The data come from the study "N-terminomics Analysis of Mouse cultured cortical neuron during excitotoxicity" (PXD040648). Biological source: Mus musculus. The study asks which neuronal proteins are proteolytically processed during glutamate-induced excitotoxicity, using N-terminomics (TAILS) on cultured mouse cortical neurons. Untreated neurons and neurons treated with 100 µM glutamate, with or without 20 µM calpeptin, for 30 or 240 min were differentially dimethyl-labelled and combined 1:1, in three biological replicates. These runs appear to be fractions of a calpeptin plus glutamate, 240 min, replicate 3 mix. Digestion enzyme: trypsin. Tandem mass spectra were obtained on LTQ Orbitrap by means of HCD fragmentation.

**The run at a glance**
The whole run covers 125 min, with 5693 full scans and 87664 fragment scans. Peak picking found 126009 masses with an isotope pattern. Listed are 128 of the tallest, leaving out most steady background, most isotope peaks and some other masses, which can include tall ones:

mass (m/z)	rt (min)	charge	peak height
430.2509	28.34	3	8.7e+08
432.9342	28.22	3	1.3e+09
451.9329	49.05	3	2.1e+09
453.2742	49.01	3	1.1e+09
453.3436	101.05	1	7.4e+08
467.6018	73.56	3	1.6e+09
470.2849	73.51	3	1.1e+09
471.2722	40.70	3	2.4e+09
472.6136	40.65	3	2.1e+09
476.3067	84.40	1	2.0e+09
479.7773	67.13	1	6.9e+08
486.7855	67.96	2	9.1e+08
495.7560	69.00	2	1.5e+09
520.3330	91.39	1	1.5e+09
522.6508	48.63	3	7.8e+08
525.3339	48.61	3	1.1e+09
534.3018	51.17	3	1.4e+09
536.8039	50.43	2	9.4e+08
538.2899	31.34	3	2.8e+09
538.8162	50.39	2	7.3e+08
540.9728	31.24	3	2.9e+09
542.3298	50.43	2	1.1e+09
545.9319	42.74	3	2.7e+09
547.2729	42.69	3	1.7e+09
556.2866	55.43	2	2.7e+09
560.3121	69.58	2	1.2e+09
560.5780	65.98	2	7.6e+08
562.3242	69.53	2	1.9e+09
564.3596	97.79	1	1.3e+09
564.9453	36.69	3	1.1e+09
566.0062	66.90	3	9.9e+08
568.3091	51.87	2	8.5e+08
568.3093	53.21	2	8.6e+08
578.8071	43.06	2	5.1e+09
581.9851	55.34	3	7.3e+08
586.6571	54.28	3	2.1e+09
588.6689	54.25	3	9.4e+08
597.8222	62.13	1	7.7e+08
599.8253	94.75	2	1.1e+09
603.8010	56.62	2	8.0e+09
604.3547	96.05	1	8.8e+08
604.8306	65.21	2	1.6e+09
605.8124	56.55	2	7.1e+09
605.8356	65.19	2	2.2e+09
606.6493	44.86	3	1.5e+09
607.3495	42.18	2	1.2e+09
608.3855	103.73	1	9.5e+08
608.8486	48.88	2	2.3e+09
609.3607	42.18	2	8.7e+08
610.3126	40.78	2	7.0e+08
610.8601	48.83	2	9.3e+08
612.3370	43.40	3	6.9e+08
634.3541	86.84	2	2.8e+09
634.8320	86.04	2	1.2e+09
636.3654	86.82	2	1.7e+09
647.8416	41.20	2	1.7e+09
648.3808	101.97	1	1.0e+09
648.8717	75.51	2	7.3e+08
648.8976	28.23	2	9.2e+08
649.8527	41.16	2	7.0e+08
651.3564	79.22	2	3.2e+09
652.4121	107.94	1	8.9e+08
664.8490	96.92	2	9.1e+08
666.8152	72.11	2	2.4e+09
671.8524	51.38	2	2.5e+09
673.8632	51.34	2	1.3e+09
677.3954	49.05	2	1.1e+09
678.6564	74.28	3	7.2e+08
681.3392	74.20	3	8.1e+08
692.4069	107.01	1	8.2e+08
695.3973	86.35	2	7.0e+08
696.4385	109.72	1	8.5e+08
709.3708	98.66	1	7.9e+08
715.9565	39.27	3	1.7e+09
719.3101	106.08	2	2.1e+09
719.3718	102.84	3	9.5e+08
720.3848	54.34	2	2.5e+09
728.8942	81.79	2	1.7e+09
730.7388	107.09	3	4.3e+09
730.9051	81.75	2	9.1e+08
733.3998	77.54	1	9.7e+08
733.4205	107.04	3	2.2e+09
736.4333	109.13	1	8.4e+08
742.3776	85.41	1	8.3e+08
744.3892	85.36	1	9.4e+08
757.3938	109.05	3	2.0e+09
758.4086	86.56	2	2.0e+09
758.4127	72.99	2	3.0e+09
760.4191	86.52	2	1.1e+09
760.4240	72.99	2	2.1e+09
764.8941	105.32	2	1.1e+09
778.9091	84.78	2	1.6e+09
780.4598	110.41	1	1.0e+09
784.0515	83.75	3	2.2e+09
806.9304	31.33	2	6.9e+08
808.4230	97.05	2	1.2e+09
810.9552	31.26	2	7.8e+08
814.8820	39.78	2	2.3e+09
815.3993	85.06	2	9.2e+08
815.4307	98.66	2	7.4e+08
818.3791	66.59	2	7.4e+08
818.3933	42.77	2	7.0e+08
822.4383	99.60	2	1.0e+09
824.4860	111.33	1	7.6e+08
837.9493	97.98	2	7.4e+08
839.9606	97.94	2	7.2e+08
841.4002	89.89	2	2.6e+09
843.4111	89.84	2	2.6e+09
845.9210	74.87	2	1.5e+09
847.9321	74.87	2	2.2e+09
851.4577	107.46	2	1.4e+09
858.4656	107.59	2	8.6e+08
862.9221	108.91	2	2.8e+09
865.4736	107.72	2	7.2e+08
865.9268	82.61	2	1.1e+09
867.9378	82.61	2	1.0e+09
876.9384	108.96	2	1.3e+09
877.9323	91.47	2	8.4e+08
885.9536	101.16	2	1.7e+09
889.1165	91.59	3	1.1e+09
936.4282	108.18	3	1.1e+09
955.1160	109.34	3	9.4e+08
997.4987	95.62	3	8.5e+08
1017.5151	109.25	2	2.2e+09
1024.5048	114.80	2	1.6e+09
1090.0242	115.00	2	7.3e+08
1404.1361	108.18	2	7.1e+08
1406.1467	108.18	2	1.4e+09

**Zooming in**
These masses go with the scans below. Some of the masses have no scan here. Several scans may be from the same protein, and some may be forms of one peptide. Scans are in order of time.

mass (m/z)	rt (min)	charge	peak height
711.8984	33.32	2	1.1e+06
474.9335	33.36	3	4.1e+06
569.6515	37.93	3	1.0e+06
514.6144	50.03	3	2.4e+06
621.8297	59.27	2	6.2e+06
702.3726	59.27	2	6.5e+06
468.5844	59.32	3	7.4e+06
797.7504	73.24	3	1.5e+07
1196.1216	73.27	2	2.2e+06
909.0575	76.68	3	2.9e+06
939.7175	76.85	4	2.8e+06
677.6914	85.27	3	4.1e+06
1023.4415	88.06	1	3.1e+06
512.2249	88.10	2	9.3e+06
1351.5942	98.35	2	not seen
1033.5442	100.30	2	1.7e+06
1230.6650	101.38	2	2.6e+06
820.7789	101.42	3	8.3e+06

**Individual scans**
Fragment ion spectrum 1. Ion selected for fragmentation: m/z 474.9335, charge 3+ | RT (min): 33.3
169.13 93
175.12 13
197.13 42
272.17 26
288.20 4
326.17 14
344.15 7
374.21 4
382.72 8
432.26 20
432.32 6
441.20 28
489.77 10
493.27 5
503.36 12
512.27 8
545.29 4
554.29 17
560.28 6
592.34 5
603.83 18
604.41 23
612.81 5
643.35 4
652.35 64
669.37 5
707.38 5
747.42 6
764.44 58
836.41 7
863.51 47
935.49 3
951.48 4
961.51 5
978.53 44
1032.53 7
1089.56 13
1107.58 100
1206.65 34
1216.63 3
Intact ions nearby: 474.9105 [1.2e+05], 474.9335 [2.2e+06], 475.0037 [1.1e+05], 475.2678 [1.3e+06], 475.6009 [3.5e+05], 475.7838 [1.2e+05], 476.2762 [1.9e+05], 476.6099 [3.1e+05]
Peak labels: 175.12 (y1) | 272.17 (y2) | 432.32 (y3) | 503.36 (y4) | 604.41 (y5) | 764.44 (y6) | 382.72 (y6^2) | 863.51 (y7) | 432.26 (y7^2) | 978.53 (y8) | 489.77 (y8^2) | 1107.58 (y9) | 554.29 (y9^2) | 1206.65 (y10) | 603.83 (y10^2) | 652.35 (y11^2) | 560.28 (b5) | 747.42 (y6-17) | 374.21 (y6-17^2) | 961.51 (y8-17) | 1089.56 (y9-18) | 545.29 (y9-18^2) | 643.35 (y11-18^2) | 169.13 (int(PV-28)) | 197.13 (int(PV)) | 326.17 (int(PVE)) | 344.15 (int(VED)) | 441.20 (int(PVED)) | 493.27 (int(C(cam)TAK(me2+4)))
Top candidate: (me2+4)-SPVEDVC(cam)TAK(me2+4)PR
Match probability: 0.90
Runners-up: nothing close
Protein: Antithrombin-III (SERPINC1, P41361, Bos taurus), a common contaminant

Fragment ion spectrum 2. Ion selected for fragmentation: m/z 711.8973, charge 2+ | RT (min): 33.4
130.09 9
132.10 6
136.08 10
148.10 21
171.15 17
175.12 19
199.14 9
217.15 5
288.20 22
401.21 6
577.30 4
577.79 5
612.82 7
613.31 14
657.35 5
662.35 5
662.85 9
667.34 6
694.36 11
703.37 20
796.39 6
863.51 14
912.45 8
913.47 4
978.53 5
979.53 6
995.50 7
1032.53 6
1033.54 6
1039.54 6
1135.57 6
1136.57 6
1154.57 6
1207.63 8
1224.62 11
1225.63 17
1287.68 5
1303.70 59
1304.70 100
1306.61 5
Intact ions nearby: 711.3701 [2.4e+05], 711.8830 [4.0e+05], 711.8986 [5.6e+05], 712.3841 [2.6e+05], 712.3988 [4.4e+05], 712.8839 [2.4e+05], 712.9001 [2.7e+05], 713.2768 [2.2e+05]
Peak labels: 175.12 (y1) | 863.51 (y7) | 978.53 (y8) | 1303.70 (y11) | 217.15 (b2)
Top candidate: (me2+4)-SPVEDVC(cam)TAK(me2+4)PR
Match probability: 0.40
Runners-up: nothing close
Protein: Antithrombin-III (SERPINC1, P41361, Bos taurus), a common contaminant, if the peptide is right

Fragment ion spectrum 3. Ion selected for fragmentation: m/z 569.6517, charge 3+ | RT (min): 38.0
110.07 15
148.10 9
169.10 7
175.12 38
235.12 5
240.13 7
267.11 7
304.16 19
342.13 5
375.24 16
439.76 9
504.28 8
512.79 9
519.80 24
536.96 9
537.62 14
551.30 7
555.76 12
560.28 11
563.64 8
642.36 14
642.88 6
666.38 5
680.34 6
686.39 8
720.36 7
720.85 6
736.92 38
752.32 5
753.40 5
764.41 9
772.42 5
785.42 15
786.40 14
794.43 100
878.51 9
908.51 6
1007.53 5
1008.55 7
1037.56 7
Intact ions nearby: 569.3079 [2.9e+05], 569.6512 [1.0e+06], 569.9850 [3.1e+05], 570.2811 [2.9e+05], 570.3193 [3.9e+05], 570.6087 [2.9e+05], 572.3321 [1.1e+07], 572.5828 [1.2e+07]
Peak labels: 175.12 (y1) | 666.38 (y5) | 908.51 (y7) | 1037.56 (y8) | 642.88 (y10^2) | 686.39 (y11^2) | 736.92 (y12^2) | 794.43 (y13^2) | 235.12 (b2) | 785.42 (y13-18^2) | 563.64 (precursor-18^3)
Top candidate: (me2+4)-SDTSSK(me2+4)EIEEAMK(me2+4)R
Match probability: 0.90
Runners-up: nothing close
Protein: Serine and arginine-rich splicing factor 11 (Srsf11, E9Q6E5)

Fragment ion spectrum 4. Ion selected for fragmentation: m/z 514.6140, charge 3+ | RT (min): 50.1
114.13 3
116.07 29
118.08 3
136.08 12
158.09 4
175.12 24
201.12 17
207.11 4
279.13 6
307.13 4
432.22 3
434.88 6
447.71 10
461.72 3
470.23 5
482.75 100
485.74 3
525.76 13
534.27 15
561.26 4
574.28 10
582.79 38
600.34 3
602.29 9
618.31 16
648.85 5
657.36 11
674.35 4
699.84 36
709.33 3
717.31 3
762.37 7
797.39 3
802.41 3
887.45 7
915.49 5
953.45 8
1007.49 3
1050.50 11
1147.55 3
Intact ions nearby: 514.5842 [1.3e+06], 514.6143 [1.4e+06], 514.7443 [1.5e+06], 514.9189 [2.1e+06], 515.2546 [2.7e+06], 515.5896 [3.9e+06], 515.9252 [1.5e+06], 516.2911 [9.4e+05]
Peak labels: 175.12 (y1) | 432.22 (y3) | 561.26 (y4) | 674.35 (y5) | 802.41 (y6) | 915.49 (y7) | 600.34 (y9^2) | 657.36 (y10^2) | 158.09 (y1-17) | 648.85 (y10-17^2) | 201.12 (a2)
Top candidate: DLNQK(me2)LQLEQER
Match probability: 0.85
Runners-up: nothing close
Protein: Kinesin heavy chain isoform 5C (Kif5c, P28738)

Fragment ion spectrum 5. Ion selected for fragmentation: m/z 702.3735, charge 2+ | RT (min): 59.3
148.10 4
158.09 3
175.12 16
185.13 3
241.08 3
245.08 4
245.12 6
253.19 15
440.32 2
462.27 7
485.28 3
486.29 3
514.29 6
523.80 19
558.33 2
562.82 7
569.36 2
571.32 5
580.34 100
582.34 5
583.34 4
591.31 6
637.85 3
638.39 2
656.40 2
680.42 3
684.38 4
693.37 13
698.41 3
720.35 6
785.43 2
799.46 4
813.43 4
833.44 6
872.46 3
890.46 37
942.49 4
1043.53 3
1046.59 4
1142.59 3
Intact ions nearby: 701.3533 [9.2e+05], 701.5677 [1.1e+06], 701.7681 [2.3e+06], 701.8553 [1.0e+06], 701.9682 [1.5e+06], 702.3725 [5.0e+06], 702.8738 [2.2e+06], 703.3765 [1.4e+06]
Peak labels: 175.12 (y1) | 462.27 (y4) | 591.31 (y5) | 720.35 (y6) | 833.44 (y7) | 890.46 (y8) | 1046.59 (y9) | 523.80 (y9^2) | 580.34 (y10^2) | 637.85 (y11^2) | 245.08 (b2) | 514.29 (b4) | 684.38 (b6) | 813.43 (b7) | 942.49 (b8) | 1043.53 (b9) | 1142.59 (b10) | 158.09 (y1-17) | 245.12 (y2-17) | 872.46 (y8-18) | 571.32 (y10-18^2) | 486.29 (a4) | 656.40 (a6) | 693.37 (precursor-18^2) | 440.32 (int(LK(me2)GL))
Top candidate: EDLK(me2)GLEETVSR
Match probability: 0.90
Runners-up: nothing close
Protein: Kinesin heavy chain isoform 5C (Kif5c, P28738)

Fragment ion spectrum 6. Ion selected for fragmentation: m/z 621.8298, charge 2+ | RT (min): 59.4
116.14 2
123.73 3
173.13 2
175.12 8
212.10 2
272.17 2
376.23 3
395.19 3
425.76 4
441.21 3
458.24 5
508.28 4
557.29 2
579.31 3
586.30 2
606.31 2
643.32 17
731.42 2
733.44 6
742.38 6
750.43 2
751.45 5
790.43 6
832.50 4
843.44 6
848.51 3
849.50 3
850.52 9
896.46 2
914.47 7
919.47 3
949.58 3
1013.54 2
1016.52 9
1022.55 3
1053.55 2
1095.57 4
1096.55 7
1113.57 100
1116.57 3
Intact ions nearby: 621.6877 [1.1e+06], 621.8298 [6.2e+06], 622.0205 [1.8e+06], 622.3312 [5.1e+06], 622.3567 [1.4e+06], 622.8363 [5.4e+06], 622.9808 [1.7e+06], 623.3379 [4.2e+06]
Peak labels: 175.12 (y1) | 606.31 (y5) | 790.43 (y7) | 919.47 (y8) | 1016.52 (y9) | 1113.57 (y10) | 557.29 (y10^2) | 1095.57 (y10-18) | 1096.55 (y10-17) | 395.19 (int(PPEA)) | 508.28 (int(PPEAI)) | 579.31 (int(PPEAIA))
Top candidate: (me2)-TPPEAIALC(cam)SR
Match probability: 0.90
Runners-up: nothing close
Protein: Glycogen synthase kinase-3 beta (Gsk3b, Q9WV60)

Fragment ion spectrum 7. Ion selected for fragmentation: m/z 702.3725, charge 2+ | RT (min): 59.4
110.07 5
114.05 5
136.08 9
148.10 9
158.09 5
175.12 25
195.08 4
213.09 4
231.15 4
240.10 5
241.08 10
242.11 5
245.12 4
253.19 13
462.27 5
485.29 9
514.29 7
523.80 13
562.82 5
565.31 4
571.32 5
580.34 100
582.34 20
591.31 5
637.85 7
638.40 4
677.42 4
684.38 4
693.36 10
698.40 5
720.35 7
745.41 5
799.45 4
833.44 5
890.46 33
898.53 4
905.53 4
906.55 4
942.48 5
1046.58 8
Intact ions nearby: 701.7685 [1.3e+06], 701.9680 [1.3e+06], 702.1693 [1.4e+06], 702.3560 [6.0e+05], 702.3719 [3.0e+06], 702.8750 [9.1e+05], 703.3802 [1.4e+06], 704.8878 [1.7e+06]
The same precursor as scan 5 and at about the same time. Recurring here: that scan's y5, y6, y7, y8, y9, y9^2, y10^2 and y11^2.
Peak labels: 175.12 (y1) | 462.27 (y4) | 591.31 (y5) | 720.35 (y6) | 833.44 (y7) | 890.46 (y8) | 1046.58 (y9) | 523.80 (y9^2) | 580.34 (y10^2) | 637.85 (y11^2) | 514.29 (b4) | 942.48 (b8) | 158.09 (y1-17) | 245.12 (y2-17) | 693.36 (precursor-18^2)
Top candidate: EDLK(me2)GLEETVSR
Match probability: 0.90
Runners-up: nothing close
Protein: Kinesin heavy chain isoform 5C (Kif5c, P28738)

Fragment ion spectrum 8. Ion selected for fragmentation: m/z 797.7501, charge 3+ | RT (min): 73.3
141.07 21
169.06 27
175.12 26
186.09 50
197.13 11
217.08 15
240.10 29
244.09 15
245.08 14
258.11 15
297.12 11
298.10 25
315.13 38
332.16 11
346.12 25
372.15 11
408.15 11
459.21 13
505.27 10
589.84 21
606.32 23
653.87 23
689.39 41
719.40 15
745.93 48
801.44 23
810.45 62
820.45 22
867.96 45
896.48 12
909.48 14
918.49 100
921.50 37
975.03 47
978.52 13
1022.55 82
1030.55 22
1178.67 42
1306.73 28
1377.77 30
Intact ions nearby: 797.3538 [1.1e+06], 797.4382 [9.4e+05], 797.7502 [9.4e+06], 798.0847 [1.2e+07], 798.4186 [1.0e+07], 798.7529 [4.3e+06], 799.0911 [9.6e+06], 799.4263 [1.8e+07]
Peak labels: 175.12 (y1) | 505.27 (y4) | 606.32 (y5) | 719.40 (y6) | 820.45 (y7) | 921.50 (y8) | 1022.55 (y9) | 1178.67 (y10) | 589.84 (y10^2) | 1306.73 (y11) | 653.87 (y11^2) | 1377.77 (y12) | 689.39 (y12^2) | 745.93 (y13^2) | 810.45 (y14^2) | 867.96 (y15^2) | 918.49 (y16^2) | 975.03 (y17^2) | 186.09 (b2) | 315.13 (b3) | 801.44 (y14-18^2) | 909.48 (y16-18^2) | 1030.55 (y18-17^2) | 169.06 (b2-17) | 297.12 (b3-18) | 298.10 (b3-17) | 217.08 (int(TD)) | 240.10 (int(EQ-18)) | 244.09 (int(NE)) | 245.08 (int(DE)) | 258.11 (int(EQ)) | 346.12 (int(TDE)) | 372.15 (int(NEQ)) | 459.21 (int(LTDE))
Top candidate: ANEQLTDELAQK(me2)TTTLTTTQR
Match probability: 0.90
Runners-up: nothing close
Protein: Kinesin heavy chain isoform 5C (Kif5c, P28738)

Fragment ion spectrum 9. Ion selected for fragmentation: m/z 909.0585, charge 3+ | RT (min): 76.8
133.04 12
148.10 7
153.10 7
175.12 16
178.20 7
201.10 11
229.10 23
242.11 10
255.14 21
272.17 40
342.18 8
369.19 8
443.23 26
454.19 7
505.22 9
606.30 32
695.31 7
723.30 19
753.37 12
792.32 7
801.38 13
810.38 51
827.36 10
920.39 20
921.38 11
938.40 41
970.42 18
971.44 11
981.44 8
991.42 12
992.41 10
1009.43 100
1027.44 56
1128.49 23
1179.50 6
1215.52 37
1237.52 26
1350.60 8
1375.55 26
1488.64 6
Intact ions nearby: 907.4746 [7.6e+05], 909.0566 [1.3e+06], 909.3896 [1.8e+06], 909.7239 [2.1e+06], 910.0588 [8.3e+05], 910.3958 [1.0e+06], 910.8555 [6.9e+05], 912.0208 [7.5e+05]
Peak labels: 175.12 (y1) | 272.17 (y2) | 443.23 (y4) | 606.30 (y5) | 753.37 (y6) | 810.38 (y7) | 970.42 (y8) | 1027.44 (y9) | 1128.49 (y10) | 1215.52 (y11) | 1375.55 (y12) | 1488.64 (y13) | 242.11 (b2) | 723.30 (b6) | 938.40 (b8) | 1009.43 (b9) | 505.22 (b9^2) | 1237.52 (b11) | 1350.60 (b12) | 255.14 (y2-17) | 369.19 (y3-17) | 454.19 (b4-18) | 792.32 (b7-18) | 920.39 (b8-18) | 921.38 (b8-17) | 991.42 (b9-18) | 992.41 (b9-17) | 695.31 (a6) | 981.44 (a9) | 201.10 (int(PM-28)) | 229.10 (int(PM)) | 342.18 (int(PML)) | 133.04 (C(cam) immonium)
Top candidate: (ac)-AQETNHSQAPMLC(cam)STGC(cam)GFYGNPR
Match probability: 0.99
Runners-up: nothing close
Protein: AN1-type zinc finger protein 6 (Zfand6, Q9DCH6)

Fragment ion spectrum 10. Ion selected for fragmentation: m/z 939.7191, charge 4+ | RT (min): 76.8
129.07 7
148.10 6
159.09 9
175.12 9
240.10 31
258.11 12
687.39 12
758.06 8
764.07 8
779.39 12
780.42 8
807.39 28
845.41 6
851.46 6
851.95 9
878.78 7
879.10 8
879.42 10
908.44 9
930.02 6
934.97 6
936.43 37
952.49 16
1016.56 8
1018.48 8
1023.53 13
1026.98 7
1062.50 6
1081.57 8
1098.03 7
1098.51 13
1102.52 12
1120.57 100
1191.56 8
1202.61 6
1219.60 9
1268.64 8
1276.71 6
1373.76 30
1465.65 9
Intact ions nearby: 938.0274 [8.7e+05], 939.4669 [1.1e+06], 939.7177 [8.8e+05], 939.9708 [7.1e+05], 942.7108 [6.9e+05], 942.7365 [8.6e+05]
Peak labels: 175.12 (y1) | 952.49 (y9) | 1023.53 (y10) | 1120.57 (y11) | 1276.71 (y12) | 1373.76 (y13) | 687.39 (y13^2) | 780.42 (y14^2) | 851.46 (y16^2) | 1016.56 (y19^2) | 1202.61 (y22^2) | 879.42 (b22^3) | 129.07 (int(AG)) | 240.10 (int(QE-18)) | 258.11 (int(QE)) | 159.09 (W immonium)
Top candidate: (me2)-SQYTEK(me2)EPSVM(ox)DQESSK(me2)AAWPK(me2)PAGGYQTITGR
Match probability: 0.40
Runners-up: nothing close
Protein: E3 ubiquitin-protein ligase Praja-2 (Pja2, Q80U04), if the peptide is right

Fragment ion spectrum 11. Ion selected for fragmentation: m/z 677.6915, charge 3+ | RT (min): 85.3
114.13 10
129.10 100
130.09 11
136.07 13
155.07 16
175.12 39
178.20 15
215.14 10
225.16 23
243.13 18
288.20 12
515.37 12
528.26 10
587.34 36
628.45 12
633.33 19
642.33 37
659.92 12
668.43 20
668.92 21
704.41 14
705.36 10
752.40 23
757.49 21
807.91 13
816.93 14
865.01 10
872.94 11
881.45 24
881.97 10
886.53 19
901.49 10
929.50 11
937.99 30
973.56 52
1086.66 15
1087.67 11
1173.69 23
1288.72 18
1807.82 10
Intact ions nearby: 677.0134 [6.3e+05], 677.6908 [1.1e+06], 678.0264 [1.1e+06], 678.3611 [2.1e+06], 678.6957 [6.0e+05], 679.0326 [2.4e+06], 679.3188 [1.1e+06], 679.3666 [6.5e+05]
Peak labels: 175.12 (y1) | 288.20 (y2) | 515.37 (y4) | 628.45 (y5) | 757.49 (y6) | 886.53 (y7) | 973.56 (y8) | 1086.66 (y9) | 1173.69 (y10) | 587.34 (y10^2) | 1288.72 (y11) | 752.40 (y13^2) | 816.93 (y14^2) | 881.45 (y15^2) | 937.99 (y16^2) | 528.26 (b4) | 807.91 (y14-18^2) | 872.94 (y15-17^2) | 129.10 (a1) | 215.14 (int(LE-28)) | 243.13 (int(LE))
Top candidate: (me2)-QLEESQDSLSEELAK(me2)LR
Match probability: 0.90
Runners-up: nothing close
Protein: Kinesin heavy chain isoform 5C (Kif5c, P28738)

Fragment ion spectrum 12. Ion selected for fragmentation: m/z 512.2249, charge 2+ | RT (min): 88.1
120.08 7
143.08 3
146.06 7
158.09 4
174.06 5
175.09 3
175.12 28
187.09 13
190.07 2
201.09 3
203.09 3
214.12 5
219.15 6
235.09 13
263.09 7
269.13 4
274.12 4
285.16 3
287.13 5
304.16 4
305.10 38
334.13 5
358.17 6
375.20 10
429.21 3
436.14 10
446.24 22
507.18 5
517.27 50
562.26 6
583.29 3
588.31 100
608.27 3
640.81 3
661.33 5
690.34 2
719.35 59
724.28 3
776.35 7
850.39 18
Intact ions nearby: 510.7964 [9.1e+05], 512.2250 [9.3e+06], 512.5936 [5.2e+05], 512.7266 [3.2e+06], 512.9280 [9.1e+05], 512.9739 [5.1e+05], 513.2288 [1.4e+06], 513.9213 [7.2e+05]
Peak labels: 175.12 (y1) | 304.16 (y2) | 375.20 (y3) | 446.24 (y4) | 517.27 (y5) | 588.31 (y6) | 719.35 (y7) | 850.39 (y8) | 174.06 (b1) | 305.10 (b2) | 436.14 (b3) | 507.18 (b4) | 158.09 (y1-17) | 287.13 (y2-17) | 358.17 (y3-17) | 429.21 (y4-17) | 146.06 (a1) | 143.08 (int(AA)) | 175.09 (int(MA-28)) | 201.09 (int(AE)) | 203.09 (int(MA)) | 214.12 (int(AAA)) | 274.12 (int(MAA)) | 285.16 (int(AAAA)) | 334.13 (int(MMA))
Top candidate: (ac)-MMMAAAAER
Match probability: 0.99
Runners-up: nothing close
Protein: Methyltransferase-like 26 (Mettl26, Q9DCS2)

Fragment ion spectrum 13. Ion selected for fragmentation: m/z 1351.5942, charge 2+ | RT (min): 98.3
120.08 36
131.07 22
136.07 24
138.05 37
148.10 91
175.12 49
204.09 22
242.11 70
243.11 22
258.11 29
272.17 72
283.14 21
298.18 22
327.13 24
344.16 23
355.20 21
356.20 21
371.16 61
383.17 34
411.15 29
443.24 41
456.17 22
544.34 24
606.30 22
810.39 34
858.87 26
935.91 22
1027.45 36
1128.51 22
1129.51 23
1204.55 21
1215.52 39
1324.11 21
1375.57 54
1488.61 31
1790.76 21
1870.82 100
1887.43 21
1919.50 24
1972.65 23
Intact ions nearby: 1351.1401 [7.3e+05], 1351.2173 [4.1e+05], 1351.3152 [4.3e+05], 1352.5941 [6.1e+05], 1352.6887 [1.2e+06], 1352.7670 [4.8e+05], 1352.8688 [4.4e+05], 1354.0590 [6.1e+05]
Peak labels: 175.12 (y1) | 272.17 (y2) | 443.24 (y4) | 606.30 (y5) | 810.39 (y7) | 1027.45 (y9) | 1215.52 (y11) | 1375.57 (y12) | 1488.61 (y13) | 120.08 (F immonium) | 136.07 (Y immonium)
Top candidate: AQETNHSQAPM(ox)LC(cam)STGC(cam)GFYGNPR as its M+3 isotope
Match probability: 0.80
Runners-up: AQETN(deam)HSQAPM(ox)LC(cam)STGC(cam)GFYGNPR as its M+2 isotope (0.05)
A deamidated peptide is hard to tell from a heavier isotope of the unmodified one.
Protein: AN1-type zinc finger protein 6 (Zfand6, Q9DCH6)

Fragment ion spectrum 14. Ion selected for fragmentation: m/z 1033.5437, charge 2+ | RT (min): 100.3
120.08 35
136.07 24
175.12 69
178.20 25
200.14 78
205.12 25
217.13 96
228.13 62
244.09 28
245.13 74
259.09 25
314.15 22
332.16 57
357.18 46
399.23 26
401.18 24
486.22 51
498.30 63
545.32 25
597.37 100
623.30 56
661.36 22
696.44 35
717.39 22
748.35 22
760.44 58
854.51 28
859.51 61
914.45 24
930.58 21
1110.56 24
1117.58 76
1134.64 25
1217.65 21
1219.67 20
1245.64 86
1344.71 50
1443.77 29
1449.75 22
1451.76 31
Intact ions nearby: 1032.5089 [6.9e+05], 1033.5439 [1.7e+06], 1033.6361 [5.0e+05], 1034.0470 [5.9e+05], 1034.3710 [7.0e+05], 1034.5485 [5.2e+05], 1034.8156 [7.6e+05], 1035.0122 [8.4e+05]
Peak labels: 205.12 (y2) | 623.30 (y6) | 1219.67 (y12) | 228.13 (b2) | 357.18 (b3) | 486.22 (b4) | 748.35 (b6) | 1117.58 (b10) | 1245.64 (b11) | 1344.71 (b12) | 1443.77 (b13) | 200.14 (a2) | 1217.65 (a11) | 314.15 (int(PFS-18)) | 332.16 (int(PFS)) | 399.23 (int(GGK(me2)Q)) | 120.08 (F immonium) | 136.07 (Y immonium)
Top candidate: NIEEVYVGGK(me2)QVVPFSSSV
Match probability: 0.85
Runners-up: nothing close
Protein: Guanine deaminase (Gda, Q9R111)

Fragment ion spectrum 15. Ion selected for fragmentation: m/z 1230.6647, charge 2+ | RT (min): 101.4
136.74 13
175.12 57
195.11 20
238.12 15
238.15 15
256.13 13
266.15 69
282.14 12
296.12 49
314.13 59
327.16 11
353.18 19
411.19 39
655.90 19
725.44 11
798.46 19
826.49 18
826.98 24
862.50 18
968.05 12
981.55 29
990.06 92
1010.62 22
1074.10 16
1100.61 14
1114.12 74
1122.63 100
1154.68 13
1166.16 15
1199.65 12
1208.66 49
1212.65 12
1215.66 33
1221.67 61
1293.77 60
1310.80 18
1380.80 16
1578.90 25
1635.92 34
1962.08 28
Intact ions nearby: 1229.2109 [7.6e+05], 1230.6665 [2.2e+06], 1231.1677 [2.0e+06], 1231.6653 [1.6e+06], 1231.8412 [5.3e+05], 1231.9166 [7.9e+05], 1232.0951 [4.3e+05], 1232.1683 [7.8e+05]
Peak labels: 175.12 (y1) | 1310.80 (y12) | 655.90 (y12^2) | 798.46 (y15^2) | 826.98 (y16^2) | 862.50 (y17^2) | 990.06 (y20^2) | 1074.10 (y22^2) | 1122.63 (y23^2) | 1166.16 (y24^2) | 314.13 (b3) | 411.19 (b4) | 725.44 (y6-17) | 826.49 (y7-17) | 1010.62 (y9-17) | 1293.77 (y12-17) | 1380.80 (y13-17) | 1578.90 (y15-17) | 1635.92 (y16-17) | 1962.08 (y20-17) | 981.55 (y20-17^2) | 1114.12 (y23-17^2) | 296.12 (b3-18) | 1221.67 (precursor-18^2) | 195.11 (int(PP)) | 238.12 (int(PGT-18)) | 256.13 (int(PGT)) | 266.15 (int(PPA)) | 282.14 (int(SPP)) | 327.16 (int(APGT)) | 353.18 (int(SPPA))
Top candidate: (ac)-SSPPAPGTAGPTSPSVALTNLALRR
Match probability: 0.90
Runners-up: nothing close
Protein: Serine and arginine-rich splicing factor 11 (Srsf11, E9Q6E5)

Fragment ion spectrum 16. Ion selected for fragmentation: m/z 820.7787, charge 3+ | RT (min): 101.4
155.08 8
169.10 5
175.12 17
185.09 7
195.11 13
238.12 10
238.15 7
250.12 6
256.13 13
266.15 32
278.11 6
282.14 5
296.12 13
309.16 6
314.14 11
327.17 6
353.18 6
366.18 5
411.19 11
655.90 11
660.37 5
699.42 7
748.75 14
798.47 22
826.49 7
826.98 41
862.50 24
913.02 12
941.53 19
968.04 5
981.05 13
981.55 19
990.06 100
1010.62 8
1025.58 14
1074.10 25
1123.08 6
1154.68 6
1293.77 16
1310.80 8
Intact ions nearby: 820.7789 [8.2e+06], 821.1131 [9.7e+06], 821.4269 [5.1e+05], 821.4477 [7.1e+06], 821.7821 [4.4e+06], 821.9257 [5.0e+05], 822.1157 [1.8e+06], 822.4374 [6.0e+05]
The same neutral mass as scan 15, at another charge and at about the same time. The peaks in common include that scan's y1, y12, y12^2, y15^2, y16^2, y17^2, y20^2 and y22^2.
Peak labels: 175.12 (y1) | 1310.80 (y12) | 655.90 (y12^2) | 699.42 (y13^2) | 798.47 (y15^2) | 826.98 (y16^2) | 862.50 (y17^2) | 913.02 (y18^2) | 941.53 (y19^2) | 990.06 (y20^2) | 1025.58 (y21^2) | 1074.10 (y22^2) | 748.75 (y23^3) | 314.14 (b3) | 411.19 (b4) | 826.49 (y7-17) | 1010.62 (y9-17) | 1293.77 (y12-17) | 981.05 (y20-18^2) | 981.55 (y20-17^2) | 296.12 (b3-18) | 155.08 (int(PG)) | 169.10 (int(PA)) | 185.09 (int(SP)) | 195.11 (int(PP)) | 238.12 (int(PGT-18)) | 256.13 (int(PGT)) | 266.15 (int(PPA)) | 282.14 (int(SPP)) | 327.17 (int(APGT)) | 353.18 (int(SPPA))
Top candidate: (ac)-SSPPAPGTAGPTSPSVALTNLALRR
Match probability: 0.90
Runners-up: nothing close
Protein: Serine and arginine-rich splicing factor 11 (Srsf11, E9Q6E5)

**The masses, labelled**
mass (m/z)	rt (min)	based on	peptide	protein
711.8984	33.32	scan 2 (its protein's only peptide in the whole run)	(me2+4)-SPVEDVC(cam)TAK(me2+4)PR (only a guess)	SERPINC1 of Bos taurus, a contaminant, if the peptide is right (rests on one peptide)
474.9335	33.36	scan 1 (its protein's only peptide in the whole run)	(me2+4)-SPVEDVC(cam)TAK(me2+4)PR	SERPINC1 of Bos taurus, a contaminant (rests on one peptide)
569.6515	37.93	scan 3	(me2+4)-SDTSSK(me2+4)EIEEAMK(me2+4)R	Srsf11
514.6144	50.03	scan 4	DLNQK(me2)LQLEQER	Kif5c
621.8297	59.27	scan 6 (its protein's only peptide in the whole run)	(me2)-TPPEAIALC(cam)SR	Gsk3b (rests on one peptide)
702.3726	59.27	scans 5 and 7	EDLK(me2)GLEETVSR	Kif5c
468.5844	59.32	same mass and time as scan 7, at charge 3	EDLK(me2)GLEETVSR	Kif5c
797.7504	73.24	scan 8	ANEQLTDELAQK(me2)TTTLTTTQR	Kif5c
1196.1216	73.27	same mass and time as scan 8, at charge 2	ANEQLTDELAQK(me2)TTTLTTTQR	Kif5c
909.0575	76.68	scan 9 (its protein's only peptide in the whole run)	(ac)-AQETNHSQAPMLC(cam)STGC(cam)GFYGNPR	Zfand6 (rests on one peptide)
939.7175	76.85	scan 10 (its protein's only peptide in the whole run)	(me2)-SQYTEK(me2)EPSVM(ox)DQESSK(me2)AAWPK(me2)PAGGYQTITGR (only a guess)	Pja2, if the peptide is right (rests on one peptide)
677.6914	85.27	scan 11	(me2)-QLEESQDSLSEELAK(me2)LR	Kif5c
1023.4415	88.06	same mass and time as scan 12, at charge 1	(ac)-MMMAAAAER	Mettl26
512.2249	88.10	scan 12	(ac)-MMMAAAAER	Mettl26
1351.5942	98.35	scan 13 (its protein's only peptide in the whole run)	AQETNHSQAPM(ox)LC(cam)STGC(cam)GFYGNPR as its M+3 isotope (uncertain)	Zfand6 (rests on one peptide)
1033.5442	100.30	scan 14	NIEEVYVGGK(me2)QVVPFSSSV	Gda
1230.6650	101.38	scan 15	(ac)-SSPPAPGTAGPTSPSVALTNLALRR	Srsf11
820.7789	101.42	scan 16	(ac)-SSPPAPGTAGPTSPSVALTNLALRR	Srsf11

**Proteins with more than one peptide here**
- Scans 3, 15 and 16: 2 peptides of Serine and arginine-rich splicing factor 11 (Srsf11, E9Q6E5). These scans cover residues 2-26 and 240-253 of its 511 residues.
- Scans 4, 5, 7, 8 and 11: 4 peptides of Kinesin heavy chain isoform 5C (Kif5c, P28738). These scans cover residues 510-530, 655-671, 736-747 and 781-792 of its 956 residues.